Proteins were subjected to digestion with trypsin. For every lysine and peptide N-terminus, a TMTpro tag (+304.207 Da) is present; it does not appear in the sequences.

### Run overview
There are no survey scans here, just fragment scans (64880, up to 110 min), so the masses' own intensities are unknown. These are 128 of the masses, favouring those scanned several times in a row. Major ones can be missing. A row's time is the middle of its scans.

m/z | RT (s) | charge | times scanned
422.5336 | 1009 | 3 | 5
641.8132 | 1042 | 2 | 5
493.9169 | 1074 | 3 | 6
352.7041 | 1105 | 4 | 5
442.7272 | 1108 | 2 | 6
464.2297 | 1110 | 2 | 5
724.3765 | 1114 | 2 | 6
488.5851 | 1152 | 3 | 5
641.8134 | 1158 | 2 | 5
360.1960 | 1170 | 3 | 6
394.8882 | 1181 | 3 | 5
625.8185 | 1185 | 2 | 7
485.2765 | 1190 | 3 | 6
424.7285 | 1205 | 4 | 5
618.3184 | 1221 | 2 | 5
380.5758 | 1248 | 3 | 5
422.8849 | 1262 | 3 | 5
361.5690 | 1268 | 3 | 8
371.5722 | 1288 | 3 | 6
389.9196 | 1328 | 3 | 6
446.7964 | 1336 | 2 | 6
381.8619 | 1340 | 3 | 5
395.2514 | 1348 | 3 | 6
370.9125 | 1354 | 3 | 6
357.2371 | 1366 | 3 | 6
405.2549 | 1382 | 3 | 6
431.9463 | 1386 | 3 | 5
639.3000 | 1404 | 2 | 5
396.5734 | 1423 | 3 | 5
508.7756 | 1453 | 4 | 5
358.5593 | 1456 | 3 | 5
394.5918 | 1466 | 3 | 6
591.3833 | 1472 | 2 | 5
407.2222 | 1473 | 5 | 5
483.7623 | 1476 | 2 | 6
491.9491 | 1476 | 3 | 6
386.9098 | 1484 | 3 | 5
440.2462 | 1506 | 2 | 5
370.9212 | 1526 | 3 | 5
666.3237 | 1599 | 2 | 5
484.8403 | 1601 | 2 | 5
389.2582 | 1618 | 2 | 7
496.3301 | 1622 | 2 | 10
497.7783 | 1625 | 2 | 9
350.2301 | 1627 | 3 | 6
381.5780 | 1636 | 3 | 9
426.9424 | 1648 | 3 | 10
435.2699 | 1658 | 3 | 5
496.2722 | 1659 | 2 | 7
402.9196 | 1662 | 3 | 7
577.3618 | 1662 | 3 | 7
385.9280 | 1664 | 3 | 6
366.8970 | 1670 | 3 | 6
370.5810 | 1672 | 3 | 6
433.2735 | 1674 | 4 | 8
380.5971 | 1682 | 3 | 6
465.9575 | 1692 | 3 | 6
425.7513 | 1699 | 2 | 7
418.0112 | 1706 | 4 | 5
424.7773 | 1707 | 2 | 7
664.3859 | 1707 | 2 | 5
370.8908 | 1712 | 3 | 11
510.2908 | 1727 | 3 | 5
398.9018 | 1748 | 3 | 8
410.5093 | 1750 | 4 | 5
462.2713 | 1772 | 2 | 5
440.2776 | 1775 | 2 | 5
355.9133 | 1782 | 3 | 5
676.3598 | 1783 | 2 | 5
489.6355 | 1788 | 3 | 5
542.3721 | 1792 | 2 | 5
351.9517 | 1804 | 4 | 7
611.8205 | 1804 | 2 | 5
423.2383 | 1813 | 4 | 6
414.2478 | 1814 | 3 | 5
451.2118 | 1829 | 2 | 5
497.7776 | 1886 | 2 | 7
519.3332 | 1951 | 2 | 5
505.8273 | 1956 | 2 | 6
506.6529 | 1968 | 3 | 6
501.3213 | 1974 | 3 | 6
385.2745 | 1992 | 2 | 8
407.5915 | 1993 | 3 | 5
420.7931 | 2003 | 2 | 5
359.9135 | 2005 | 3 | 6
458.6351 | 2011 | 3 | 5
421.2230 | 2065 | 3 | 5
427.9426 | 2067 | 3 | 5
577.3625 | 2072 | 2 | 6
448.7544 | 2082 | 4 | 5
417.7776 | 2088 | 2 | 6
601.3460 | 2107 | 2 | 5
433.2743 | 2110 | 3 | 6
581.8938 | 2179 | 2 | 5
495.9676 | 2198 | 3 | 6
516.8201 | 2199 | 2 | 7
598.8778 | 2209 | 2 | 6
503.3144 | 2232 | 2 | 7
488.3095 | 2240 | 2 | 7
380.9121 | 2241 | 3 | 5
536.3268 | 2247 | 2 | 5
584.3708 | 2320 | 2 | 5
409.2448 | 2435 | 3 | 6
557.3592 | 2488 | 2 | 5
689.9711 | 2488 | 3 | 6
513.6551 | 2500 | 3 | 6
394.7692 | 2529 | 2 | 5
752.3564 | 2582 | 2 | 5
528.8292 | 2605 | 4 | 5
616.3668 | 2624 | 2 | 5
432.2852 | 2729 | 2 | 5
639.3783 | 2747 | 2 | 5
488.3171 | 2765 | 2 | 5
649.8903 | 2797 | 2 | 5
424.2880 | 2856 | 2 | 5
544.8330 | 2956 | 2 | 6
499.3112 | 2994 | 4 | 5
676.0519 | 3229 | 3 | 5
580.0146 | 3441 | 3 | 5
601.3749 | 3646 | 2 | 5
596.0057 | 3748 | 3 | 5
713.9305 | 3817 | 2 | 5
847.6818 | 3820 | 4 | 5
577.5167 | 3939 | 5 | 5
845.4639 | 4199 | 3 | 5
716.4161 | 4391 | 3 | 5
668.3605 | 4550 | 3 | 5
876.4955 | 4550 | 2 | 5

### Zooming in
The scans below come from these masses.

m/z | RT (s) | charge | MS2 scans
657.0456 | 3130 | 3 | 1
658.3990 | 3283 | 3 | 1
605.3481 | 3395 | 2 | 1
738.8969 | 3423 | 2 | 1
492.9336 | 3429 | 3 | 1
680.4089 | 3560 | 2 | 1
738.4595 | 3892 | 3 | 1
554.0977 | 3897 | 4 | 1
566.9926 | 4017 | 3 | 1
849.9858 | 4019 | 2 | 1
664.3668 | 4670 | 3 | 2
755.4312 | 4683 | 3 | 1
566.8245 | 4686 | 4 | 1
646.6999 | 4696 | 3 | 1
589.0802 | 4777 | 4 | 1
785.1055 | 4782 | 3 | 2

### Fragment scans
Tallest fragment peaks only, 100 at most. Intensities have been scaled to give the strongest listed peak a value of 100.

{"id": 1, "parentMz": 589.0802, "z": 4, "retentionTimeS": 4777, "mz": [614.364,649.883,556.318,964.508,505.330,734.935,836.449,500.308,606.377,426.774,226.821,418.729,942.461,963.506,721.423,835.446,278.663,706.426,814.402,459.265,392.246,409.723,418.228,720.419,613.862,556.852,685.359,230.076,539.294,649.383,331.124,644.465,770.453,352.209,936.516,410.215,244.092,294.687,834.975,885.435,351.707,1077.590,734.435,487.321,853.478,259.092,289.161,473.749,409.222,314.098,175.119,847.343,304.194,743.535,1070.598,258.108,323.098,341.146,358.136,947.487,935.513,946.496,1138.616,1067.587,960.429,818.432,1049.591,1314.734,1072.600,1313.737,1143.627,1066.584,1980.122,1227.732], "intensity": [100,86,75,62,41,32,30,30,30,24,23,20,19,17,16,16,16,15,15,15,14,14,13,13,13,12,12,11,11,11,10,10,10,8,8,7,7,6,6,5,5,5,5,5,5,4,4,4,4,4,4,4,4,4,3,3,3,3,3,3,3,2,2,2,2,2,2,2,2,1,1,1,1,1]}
ID: KDFLDALGAEEPGLNR
Estimated confidence: 99%
Next best: -
Marked peaks:
y1	175.119
GAE internal	258.108
EE internal	259.092
y5^2	278.663
y2	289.161
b2^2	426.774
y4	459.265
b3^2	500.308
y5-17	539.294
y5	556.318
b4^2	556.852
b5^2	614.364
b6^2	649.883
y6	685.359
b7^2	706.426
b8^2	734.935
b9^2	770.453
y7	814.402
b10^2	834.975
y8	885.435
y9	942.461

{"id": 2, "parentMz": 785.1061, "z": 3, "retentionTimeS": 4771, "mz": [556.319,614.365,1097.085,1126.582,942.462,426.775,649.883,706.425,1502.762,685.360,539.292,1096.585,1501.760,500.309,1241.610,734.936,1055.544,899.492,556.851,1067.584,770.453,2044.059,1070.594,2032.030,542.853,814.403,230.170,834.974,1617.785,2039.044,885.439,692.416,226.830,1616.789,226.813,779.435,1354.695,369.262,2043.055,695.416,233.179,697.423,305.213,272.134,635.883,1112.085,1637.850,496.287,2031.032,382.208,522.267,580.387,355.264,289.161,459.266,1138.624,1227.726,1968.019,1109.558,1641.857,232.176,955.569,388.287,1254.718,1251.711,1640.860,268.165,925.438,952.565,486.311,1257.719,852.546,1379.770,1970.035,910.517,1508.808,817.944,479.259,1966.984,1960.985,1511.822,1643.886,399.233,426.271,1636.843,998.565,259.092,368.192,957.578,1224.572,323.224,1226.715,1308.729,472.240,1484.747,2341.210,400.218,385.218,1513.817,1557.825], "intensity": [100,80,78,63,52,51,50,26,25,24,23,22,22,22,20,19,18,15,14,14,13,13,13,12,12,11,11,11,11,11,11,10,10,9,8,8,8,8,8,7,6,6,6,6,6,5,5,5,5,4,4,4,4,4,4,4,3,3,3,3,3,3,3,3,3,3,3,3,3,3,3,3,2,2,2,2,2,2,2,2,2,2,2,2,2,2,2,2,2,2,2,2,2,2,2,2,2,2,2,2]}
Same neutral mass as scan 1, at another charge and at about the same time. Shared peaks include scan 1's b10^2, y2, y4, y5, y6, y7, y8 and y9.
ID: KDFLDALGAEEPGLNR
Estimated confidence: 99%
Next best: -
Marked peaks:
EE internal	259.092
PGL internal	268.165
y2-17	272.134
y2	289.161
cleaved tag	305.213
b1^2	369.262
PGLN internal	382.208
y3-17	385.218
b2^2	426.775
y4	459.266
b3^2	500.309
y5-17	539.292
y5	556.319
b4^2	556.851
b5^2	614.365
b6^2	649.883
y6	685.360
b7-18^2	697.423
b7^2	706.425
b8^2	734.936
b9^2	770.453
p-17^3	779.435
y7	814.403
b10^2	834.974
b2	852.546
y8	885.439
b11^2	899.492
y9-17	925.438
y9	942.462
y10	1055.544
y11-17	1109.558
y11	1126.582
y12-17	1224.572
b5	1227.726
y12	1241.610
y13	1354.695
y14-17	1484.747
y14	1501.760
y14 iso1	1502.762
y15	1616.789
y15 iso1	1617.785

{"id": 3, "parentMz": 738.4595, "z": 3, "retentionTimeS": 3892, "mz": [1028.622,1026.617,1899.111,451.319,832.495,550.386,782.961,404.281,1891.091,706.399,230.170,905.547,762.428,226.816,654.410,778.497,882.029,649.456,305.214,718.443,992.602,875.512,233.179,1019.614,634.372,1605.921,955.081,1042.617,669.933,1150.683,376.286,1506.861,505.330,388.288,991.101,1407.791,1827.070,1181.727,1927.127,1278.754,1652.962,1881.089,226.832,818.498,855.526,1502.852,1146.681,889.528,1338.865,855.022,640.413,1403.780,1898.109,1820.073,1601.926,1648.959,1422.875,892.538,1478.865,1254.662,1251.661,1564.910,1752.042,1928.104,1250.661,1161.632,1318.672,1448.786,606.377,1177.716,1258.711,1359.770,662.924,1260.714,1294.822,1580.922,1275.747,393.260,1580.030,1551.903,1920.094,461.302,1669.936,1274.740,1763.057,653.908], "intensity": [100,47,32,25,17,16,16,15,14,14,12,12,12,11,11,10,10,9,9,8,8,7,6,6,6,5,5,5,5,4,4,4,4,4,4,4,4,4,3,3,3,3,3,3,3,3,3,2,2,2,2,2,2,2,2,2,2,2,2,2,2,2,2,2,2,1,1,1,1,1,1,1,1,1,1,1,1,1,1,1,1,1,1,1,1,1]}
ID: VTEQLKQEVVK
Estimated confidence: 99%
Next best: -
Marked peaks:
cleaved tag	305.214
a1	376.286
b1	404.281
y1	451.319
b2	505.330
y2	550.386
a3	606.377
b3	634.372
y3	649.456
b6^2	654.410
y6^2	669.933
b7^2	718.443
b4	762.428
y4	778.497
b8^2	782.961
b9^2	832.495
y9^2	855.022
y9^2 iso1	855.526
b5	875.512
b10^2	882.029
y5-17	889.528
y10^2	905.547
y6	1338.865
b8	1564.910
b10	1763.057

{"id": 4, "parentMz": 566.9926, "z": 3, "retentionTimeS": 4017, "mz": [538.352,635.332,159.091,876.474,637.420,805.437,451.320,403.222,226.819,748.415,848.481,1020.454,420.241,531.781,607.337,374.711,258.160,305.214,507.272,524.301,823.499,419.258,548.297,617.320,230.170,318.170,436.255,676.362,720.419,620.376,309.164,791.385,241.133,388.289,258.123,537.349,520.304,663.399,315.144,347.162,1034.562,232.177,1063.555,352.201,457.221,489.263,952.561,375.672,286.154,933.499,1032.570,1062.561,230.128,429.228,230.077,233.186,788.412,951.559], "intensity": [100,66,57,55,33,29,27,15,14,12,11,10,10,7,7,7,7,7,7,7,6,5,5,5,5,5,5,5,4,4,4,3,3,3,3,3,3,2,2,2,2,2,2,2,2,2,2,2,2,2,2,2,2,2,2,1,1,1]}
ID: DSQIGAWVSK
Estimated confidence: 99%
Next best: -
Marked peaks:
W immonium	159.091
AW-28 internal	230.128
AW internal	258.123
WV-28 internal	258.160
WV internal	286.154
cleaved tag	305.214
GAW internal	315.144
b1	420.241
y1	451.320
b2-18	489.263
b2	507.272
y2	538.352
a3	607.337
b3-18	617.320
b3	635.332
y3	637.420
a4	720.419
b4	748.415
b5-17	788.412
b5	805.437
y4	823.499
a6	848.481
b6	876.474
y6	951.559
a7	1034.562
b7	1062.561
b7 iso1	1063.555

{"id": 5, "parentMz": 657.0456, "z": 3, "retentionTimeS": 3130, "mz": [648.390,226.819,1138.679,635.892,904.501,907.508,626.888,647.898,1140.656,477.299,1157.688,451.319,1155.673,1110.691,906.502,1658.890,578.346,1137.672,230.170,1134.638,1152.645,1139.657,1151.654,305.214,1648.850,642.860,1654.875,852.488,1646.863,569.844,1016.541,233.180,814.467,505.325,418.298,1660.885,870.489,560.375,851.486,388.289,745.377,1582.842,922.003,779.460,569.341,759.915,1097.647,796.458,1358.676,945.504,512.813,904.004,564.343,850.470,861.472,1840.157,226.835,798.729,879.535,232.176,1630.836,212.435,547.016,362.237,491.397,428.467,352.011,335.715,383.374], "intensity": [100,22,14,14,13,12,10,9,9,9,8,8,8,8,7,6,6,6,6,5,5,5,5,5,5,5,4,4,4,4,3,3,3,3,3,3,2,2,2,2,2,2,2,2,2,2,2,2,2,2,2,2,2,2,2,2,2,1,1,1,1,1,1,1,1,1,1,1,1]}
ID: TKDAMEAYK
Estimated confidence: 90%
Next best: -
Marked peaks:
cleaved tag	305.214
y1	451.319
b3^2	477.299
b4^2	512.813
b5-18^2	569.341
b5^2	578.346
b6^2	642.860
b8^2	759.915
y4-18	796.458
y4	814.467
y5	945.504
y6	1016.541
b5-18	1137.672
b5	1155.673

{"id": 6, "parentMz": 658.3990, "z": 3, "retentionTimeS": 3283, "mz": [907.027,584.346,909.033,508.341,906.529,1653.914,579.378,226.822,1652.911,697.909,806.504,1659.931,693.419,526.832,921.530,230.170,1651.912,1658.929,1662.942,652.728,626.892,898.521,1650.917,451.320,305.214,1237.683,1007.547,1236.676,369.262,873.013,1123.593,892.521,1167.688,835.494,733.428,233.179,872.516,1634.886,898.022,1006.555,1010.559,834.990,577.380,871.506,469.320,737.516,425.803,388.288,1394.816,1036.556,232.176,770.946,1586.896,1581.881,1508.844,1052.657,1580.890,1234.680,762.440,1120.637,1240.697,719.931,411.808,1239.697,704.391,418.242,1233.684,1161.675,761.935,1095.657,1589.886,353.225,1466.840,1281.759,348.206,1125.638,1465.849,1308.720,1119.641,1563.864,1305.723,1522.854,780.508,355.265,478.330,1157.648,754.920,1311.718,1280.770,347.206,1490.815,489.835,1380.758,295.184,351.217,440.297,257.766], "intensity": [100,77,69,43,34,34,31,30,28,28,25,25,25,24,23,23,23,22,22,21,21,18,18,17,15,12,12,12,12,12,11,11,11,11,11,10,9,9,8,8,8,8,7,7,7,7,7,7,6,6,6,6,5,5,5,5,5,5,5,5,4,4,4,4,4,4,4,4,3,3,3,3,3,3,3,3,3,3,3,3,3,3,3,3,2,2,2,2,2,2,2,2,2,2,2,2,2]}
ID: KLSDDLNAGK
Estimated confidence: 99%
Next best: -
Marked peaks:
cleaved tag	305.214
b1^2	369.262
b2^2	425.803
y1	451.320
b3^2	469.320
y2	508.341
b4^2	526.832
y3	579.378
b5^2	584.346
p-17^3	652.728
y4	693.419
b7^2	697.909
b8^2	733.428
b1	737.516
b9^2	761.935
b9^2 iso1	762.440
y5	806.504
y6	921.530
y7	1036.556
b4	1052.657
y8	1123.593
b5	1167.688
y9	1236.676
y9 iso1	1237.683
b6	1280.770
b7	1394.816
b8	1465.849
b8 iso1	1466.840

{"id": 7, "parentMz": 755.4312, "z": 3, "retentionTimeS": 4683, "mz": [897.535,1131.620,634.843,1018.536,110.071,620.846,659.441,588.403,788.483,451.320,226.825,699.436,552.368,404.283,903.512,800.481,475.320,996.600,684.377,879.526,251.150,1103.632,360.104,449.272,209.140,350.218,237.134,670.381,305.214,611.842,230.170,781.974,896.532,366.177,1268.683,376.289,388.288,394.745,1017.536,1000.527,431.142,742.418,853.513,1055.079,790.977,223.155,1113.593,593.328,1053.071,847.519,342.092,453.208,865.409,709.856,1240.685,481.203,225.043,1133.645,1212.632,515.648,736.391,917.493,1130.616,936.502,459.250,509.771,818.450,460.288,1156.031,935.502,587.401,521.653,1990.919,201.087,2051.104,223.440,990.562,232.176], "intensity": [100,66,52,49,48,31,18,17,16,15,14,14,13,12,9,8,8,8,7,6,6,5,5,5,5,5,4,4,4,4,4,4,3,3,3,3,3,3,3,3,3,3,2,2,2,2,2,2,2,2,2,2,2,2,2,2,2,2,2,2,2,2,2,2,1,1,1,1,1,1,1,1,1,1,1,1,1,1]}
ID: VALAEN(deam)DLHVPTFTK
Estimated confidence: 99%
Next best: -
Marked peaks:
H immonium	110.071
AE internal	201.087
HV-28 internal	209.140
LH-28 internal	223.155
HV internal	237.134
LH internal	251.150
cleaved tag	305.214
EN(deam)D-18 internal	342.092
y3^2	350.218
EN(deam)D internal	360.104
DLH internal	366.177
a1	376.289
b1	404.283
AEN(deam)D internal	431.142
y5^2	449.272
y1	451.320
b2	475.320
N(deam)DLH internal	481.203
y2	552.368
b3	588.403
b9^2	634.843
b4	659.441
b10^2	684.377
y3	699.436
b5	788.483
y4	800.481
y5-18	879.526
y5	897.535
b6	903.512
y6	996.600
b7-18	1000.527
b7	1018.536
a8	1103.632
b8	1131.620
a9	1240.685
b9	1268.683

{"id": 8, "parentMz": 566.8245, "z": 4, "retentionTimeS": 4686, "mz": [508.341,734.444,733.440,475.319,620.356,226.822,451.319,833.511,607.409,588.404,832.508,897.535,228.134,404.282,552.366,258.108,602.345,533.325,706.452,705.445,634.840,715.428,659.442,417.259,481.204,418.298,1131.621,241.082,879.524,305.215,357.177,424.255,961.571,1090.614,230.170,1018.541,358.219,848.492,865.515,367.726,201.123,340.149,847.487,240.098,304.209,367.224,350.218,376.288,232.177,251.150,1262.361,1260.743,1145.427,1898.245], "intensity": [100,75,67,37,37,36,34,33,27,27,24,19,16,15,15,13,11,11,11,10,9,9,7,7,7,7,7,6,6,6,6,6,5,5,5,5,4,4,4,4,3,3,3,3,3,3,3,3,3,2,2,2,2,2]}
The same neutral mass as scan 7, in a different charge state and at about the same time. Shared peaks include scan 7's b4, b7, b8, b9^2, y1, y2, y3^2 and y5.
ID: VALAEN(deam)DLHVPTFTK
Estimated confidence: 95%
Next best: -
Marked peaks:
cleaved tag	305.215
y3^2	350.218
a1	376.288
b1	404.282
y1	451.319
b2	475.319
N(deam)DLH internal	481.204
y2	552.366
b3	588.404
b9^2	634.840
b4	659.442
y5-18	879.524
y5	897.535
b7	1018.541
b8	1131.621

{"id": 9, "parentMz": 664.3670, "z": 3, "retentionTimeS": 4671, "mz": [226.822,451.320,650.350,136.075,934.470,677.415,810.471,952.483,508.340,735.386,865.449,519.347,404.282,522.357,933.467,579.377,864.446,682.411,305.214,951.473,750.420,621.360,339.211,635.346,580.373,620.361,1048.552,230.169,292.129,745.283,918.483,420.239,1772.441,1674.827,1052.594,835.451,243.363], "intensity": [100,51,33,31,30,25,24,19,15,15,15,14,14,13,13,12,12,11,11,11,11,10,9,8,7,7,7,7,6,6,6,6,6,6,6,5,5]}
ID: TIYQIEMMPEK
Estimated confidence: 99%
Next best: -
Marked peaks:
Y immonium	136.075
cleaved tag	305.214
y3^2	339.211
y1	451.320
b2	519.347
y3	677.415
b3	682.411
b4	810.471
b6	1052.594

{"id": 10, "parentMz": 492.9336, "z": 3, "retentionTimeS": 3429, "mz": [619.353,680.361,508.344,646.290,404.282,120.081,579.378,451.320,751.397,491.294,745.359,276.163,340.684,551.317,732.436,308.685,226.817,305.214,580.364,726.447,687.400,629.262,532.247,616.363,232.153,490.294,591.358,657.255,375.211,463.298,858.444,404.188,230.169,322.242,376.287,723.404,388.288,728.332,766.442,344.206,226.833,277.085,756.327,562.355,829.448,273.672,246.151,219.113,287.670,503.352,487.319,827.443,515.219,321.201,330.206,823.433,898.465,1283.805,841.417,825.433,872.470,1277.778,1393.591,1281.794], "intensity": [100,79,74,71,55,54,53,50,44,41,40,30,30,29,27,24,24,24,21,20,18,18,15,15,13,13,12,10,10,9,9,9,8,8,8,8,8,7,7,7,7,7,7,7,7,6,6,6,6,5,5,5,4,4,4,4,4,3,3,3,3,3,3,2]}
ID: WQIVNQNDR
Estimated confidence: 99%
Next best: -
Marked peaks:
cleaved tag	305.214
y3	404.188
a1	463.298
b1	491.294
y4-17	515.219
y4	532.247
a2	591.358
b2	619.353
y5-17	629.262
y5	646.290
y6-17	728.332
b3	732.436
y6	745.359
y7-17	841.417
y7	858.444

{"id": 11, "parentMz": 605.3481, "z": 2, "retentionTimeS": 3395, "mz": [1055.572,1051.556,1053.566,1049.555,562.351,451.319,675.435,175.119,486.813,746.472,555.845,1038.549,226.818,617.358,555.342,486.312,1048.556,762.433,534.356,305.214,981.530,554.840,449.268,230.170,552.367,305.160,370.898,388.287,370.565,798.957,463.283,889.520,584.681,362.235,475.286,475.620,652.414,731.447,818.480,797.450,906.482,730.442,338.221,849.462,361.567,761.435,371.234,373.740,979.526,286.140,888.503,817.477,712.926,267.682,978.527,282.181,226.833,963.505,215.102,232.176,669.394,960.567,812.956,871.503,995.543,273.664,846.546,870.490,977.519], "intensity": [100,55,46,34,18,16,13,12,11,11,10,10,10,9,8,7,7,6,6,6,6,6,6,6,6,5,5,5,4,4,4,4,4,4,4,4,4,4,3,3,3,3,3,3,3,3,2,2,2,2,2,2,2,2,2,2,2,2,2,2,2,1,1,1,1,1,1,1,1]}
ID: GSPALSAFR
Estimated confidence: 90%
Next best: -
Marked peaks:
y1	175.119
y2-17	305.160
cleaved tag	305.214
b1	362.235
b2	449.268
b4	617.358
b5	730.442
y7	761.435
b6	817.477
b7	888.503

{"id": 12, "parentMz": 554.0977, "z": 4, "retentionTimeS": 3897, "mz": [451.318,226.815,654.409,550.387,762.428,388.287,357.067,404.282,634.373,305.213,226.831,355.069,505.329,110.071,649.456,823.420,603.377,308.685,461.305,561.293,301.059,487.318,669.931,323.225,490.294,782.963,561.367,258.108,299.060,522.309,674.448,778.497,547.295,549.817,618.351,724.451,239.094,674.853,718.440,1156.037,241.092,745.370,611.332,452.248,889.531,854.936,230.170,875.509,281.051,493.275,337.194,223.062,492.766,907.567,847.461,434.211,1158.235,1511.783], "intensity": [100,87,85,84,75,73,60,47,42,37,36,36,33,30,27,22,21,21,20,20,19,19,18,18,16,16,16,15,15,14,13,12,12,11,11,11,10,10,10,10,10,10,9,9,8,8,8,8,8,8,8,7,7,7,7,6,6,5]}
The same neutral mass as scan 3, in a different charge state and at about the same time. The peaks in common include scan 3's b6^2, b7^2, b8^2, y1, y2, y3, y4 and y6^2.
ID: VTEQLKQEVVK
Estimated confidence: 99%
Next best: -
Marked peaks:
EQ internal	258.108
cleaved tag	305.213
b1	404.282
y1	451.318
b2-18	487.318
b2	505.329
y2	550.387
KQ internal	561.367
b3	634.373
y3	649.456
b6^2	654.409
y6^2	669.931
QLK internal	674.448
b7^2	718.440
b4	762.428
y4	778.497
b8^2	782.963
b5	875.509
y5-17	889.531

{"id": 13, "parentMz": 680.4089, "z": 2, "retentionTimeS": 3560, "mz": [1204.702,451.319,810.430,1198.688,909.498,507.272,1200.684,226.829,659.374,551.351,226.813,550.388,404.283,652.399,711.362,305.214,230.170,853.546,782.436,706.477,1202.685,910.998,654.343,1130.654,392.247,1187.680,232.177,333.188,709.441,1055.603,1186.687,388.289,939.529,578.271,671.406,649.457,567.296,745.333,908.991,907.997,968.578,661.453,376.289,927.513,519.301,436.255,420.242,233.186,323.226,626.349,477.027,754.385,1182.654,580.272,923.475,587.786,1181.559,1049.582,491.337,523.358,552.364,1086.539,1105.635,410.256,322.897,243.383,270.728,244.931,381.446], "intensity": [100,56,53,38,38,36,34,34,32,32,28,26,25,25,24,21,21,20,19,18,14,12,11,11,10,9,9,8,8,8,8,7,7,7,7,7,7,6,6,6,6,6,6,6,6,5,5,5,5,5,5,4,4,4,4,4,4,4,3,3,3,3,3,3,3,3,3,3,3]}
ID: SDFGVVK
Estimated confidence: 99%
Next best: -
Marked peaks:
cleaved tag	305.214
b1	392.247
y1	451.319
b2	507.272
y2	550.388
a3	626.349
y3	649.457
b3	654.343
p-18^2	671.406
y4	706.477
b4	711.362
a5	782.436
b5	810.430
y5	853.546
b6	909.498
y6	968.578

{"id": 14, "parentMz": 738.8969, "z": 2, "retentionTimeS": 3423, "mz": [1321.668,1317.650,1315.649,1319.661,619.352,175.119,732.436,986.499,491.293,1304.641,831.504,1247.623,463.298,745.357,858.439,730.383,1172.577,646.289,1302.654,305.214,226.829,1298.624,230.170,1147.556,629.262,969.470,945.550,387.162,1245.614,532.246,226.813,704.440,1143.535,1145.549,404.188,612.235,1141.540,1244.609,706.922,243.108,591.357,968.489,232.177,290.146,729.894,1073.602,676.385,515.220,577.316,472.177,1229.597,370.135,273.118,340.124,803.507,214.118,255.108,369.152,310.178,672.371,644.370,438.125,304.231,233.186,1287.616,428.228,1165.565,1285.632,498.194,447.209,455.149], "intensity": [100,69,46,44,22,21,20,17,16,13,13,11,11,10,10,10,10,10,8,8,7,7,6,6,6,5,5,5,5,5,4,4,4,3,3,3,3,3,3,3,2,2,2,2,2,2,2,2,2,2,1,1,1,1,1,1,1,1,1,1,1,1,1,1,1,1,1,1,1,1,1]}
The same neutral mass as scan 10, in a different charge state and at about the same time. The peaks in common include that scan's b1, b2, b3, y3, y4, y5, y6 and y7.
ID: WQIVNQNDR
Estimated confidence: 99%
Next best: -
Marked peaks:
y1	175.119
y2-17	273.118
y2	290.146
cleaved tag	305.214
y3-17	387.162
y3	404.188
a1	463.298
NQND internal	472.177
b1	491.293
y4-17	515.220
y4	532.246
a2	591.357
b2	619.352
y5-17	629.262
y5	646.289
a3	704.440
p-18^2	729.894
p-17^2	730.383
b3	732.436
y6	745.357
a4	803.507
b4	831.504
y7	858.439
b5	945.550
y8-18	968.489
y8-17	969.470
y8	986.499
b6	1073.602

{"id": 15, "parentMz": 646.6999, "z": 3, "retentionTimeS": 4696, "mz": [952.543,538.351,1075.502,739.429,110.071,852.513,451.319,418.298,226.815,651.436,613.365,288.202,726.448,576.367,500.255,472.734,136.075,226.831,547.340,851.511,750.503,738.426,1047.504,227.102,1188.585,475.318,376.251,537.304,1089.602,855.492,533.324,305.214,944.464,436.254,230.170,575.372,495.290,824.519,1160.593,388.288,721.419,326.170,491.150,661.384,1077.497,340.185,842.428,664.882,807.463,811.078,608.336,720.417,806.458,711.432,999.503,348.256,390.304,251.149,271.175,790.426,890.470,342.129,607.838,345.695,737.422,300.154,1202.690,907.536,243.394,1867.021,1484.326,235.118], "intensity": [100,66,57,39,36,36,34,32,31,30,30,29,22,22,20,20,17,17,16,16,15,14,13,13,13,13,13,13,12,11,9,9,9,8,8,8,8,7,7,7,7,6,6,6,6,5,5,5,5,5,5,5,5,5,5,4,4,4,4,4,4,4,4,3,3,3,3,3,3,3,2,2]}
ID: IENEN(-nh3)GMIVLSK
Estimated confidence: 75%
Next best: -
Marked peaks:
cleaved tag	305.214
a1	390.304
b1	418.298
y1	451.319
y2	538.351
b2	547.340
y3	651.436
b3	661.384
y4	750.503
b4	790.426
b6	944.464
a7	1047.504
b7	1075.502
a8	1160.593
b8	1188.585

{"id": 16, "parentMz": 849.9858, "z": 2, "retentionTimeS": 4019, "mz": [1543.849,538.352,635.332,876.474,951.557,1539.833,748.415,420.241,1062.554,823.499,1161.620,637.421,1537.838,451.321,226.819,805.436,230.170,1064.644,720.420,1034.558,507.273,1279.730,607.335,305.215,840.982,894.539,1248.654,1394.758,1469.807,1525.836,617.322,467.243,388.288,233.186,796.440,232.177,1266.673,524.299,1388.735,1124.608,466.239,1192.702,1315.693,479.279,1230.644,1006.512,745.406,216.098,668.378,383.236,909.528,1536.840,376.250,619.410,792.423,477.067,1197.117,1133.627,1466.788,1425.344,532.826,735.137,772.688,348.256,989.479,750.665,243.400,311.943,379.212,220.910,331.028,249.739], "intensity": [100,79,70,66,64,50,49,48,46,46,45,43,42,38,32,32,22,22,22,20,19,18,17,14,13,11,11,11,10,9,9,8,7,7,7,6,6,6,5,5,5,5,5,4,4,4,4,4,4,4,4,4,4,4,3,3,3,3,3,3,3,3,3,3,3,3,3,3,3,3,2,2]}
The same neutral mass as scan 4, at another charge and at about the same time. The peaks in common include that scan's b5, b6, b7, y1, y2, y3, y4 and y6.
ID: DSQIGAWVSK
Estimated confidence: 99%
Next best: -
Marked peaks:
SQ internal	216.098
cleaved tag	305.215
b1	420.241
y1	451.321
a2	479.279
b2	507.273
y7^2	532.826
y2	538.352
a3	607.335
b3-18	617.322
y3-18	619.410
b3	635.332
y3	637.421
a4	720.420
b4	748.415
b5	805.436
y4	823.499
p-18^2	840.982
b6	876.474
y5	894.539
y6	951.557
a7	1034.558
b7	1062.554
y7	1064.644
a8	1133.627
b8	1161.620
y8	1192.702
b9-18	1230.644
b9	1248.654
y9	1279.730

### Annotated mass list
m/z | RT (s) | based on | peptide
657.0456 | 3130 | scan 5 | TKDAMEAYK
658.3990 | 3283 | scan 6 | KLSDDLNAGK
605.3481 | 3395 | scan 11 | GSPALSAFR
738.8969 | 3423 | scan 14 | WQIVNQNDR
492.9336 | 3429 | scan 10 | WQIVNQNDR
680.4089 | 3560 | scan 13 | SDFGVVK
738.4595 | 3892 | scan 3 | VTEQLKQEVVK
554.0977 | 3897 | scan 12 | VTEQLKQEVVK
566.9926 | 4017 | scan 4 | DSQIGAWVSK
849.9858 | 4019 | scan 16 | DSQIGAWVSK
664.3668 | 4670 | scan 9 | TIYQIEMMPEK
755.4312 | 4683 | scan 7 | VALAEN(deam)DLHVPTFTK
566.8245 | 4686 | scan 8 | VALAEN(deam)DLHVPTFTK
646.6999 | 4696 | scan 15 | IENEN(-nh3)GMIVLSK (uncertain)
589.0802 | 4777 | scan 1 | KDFLDALGAEEPGLNR
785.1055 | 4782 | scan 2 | KDFLDALGAEEPGLNR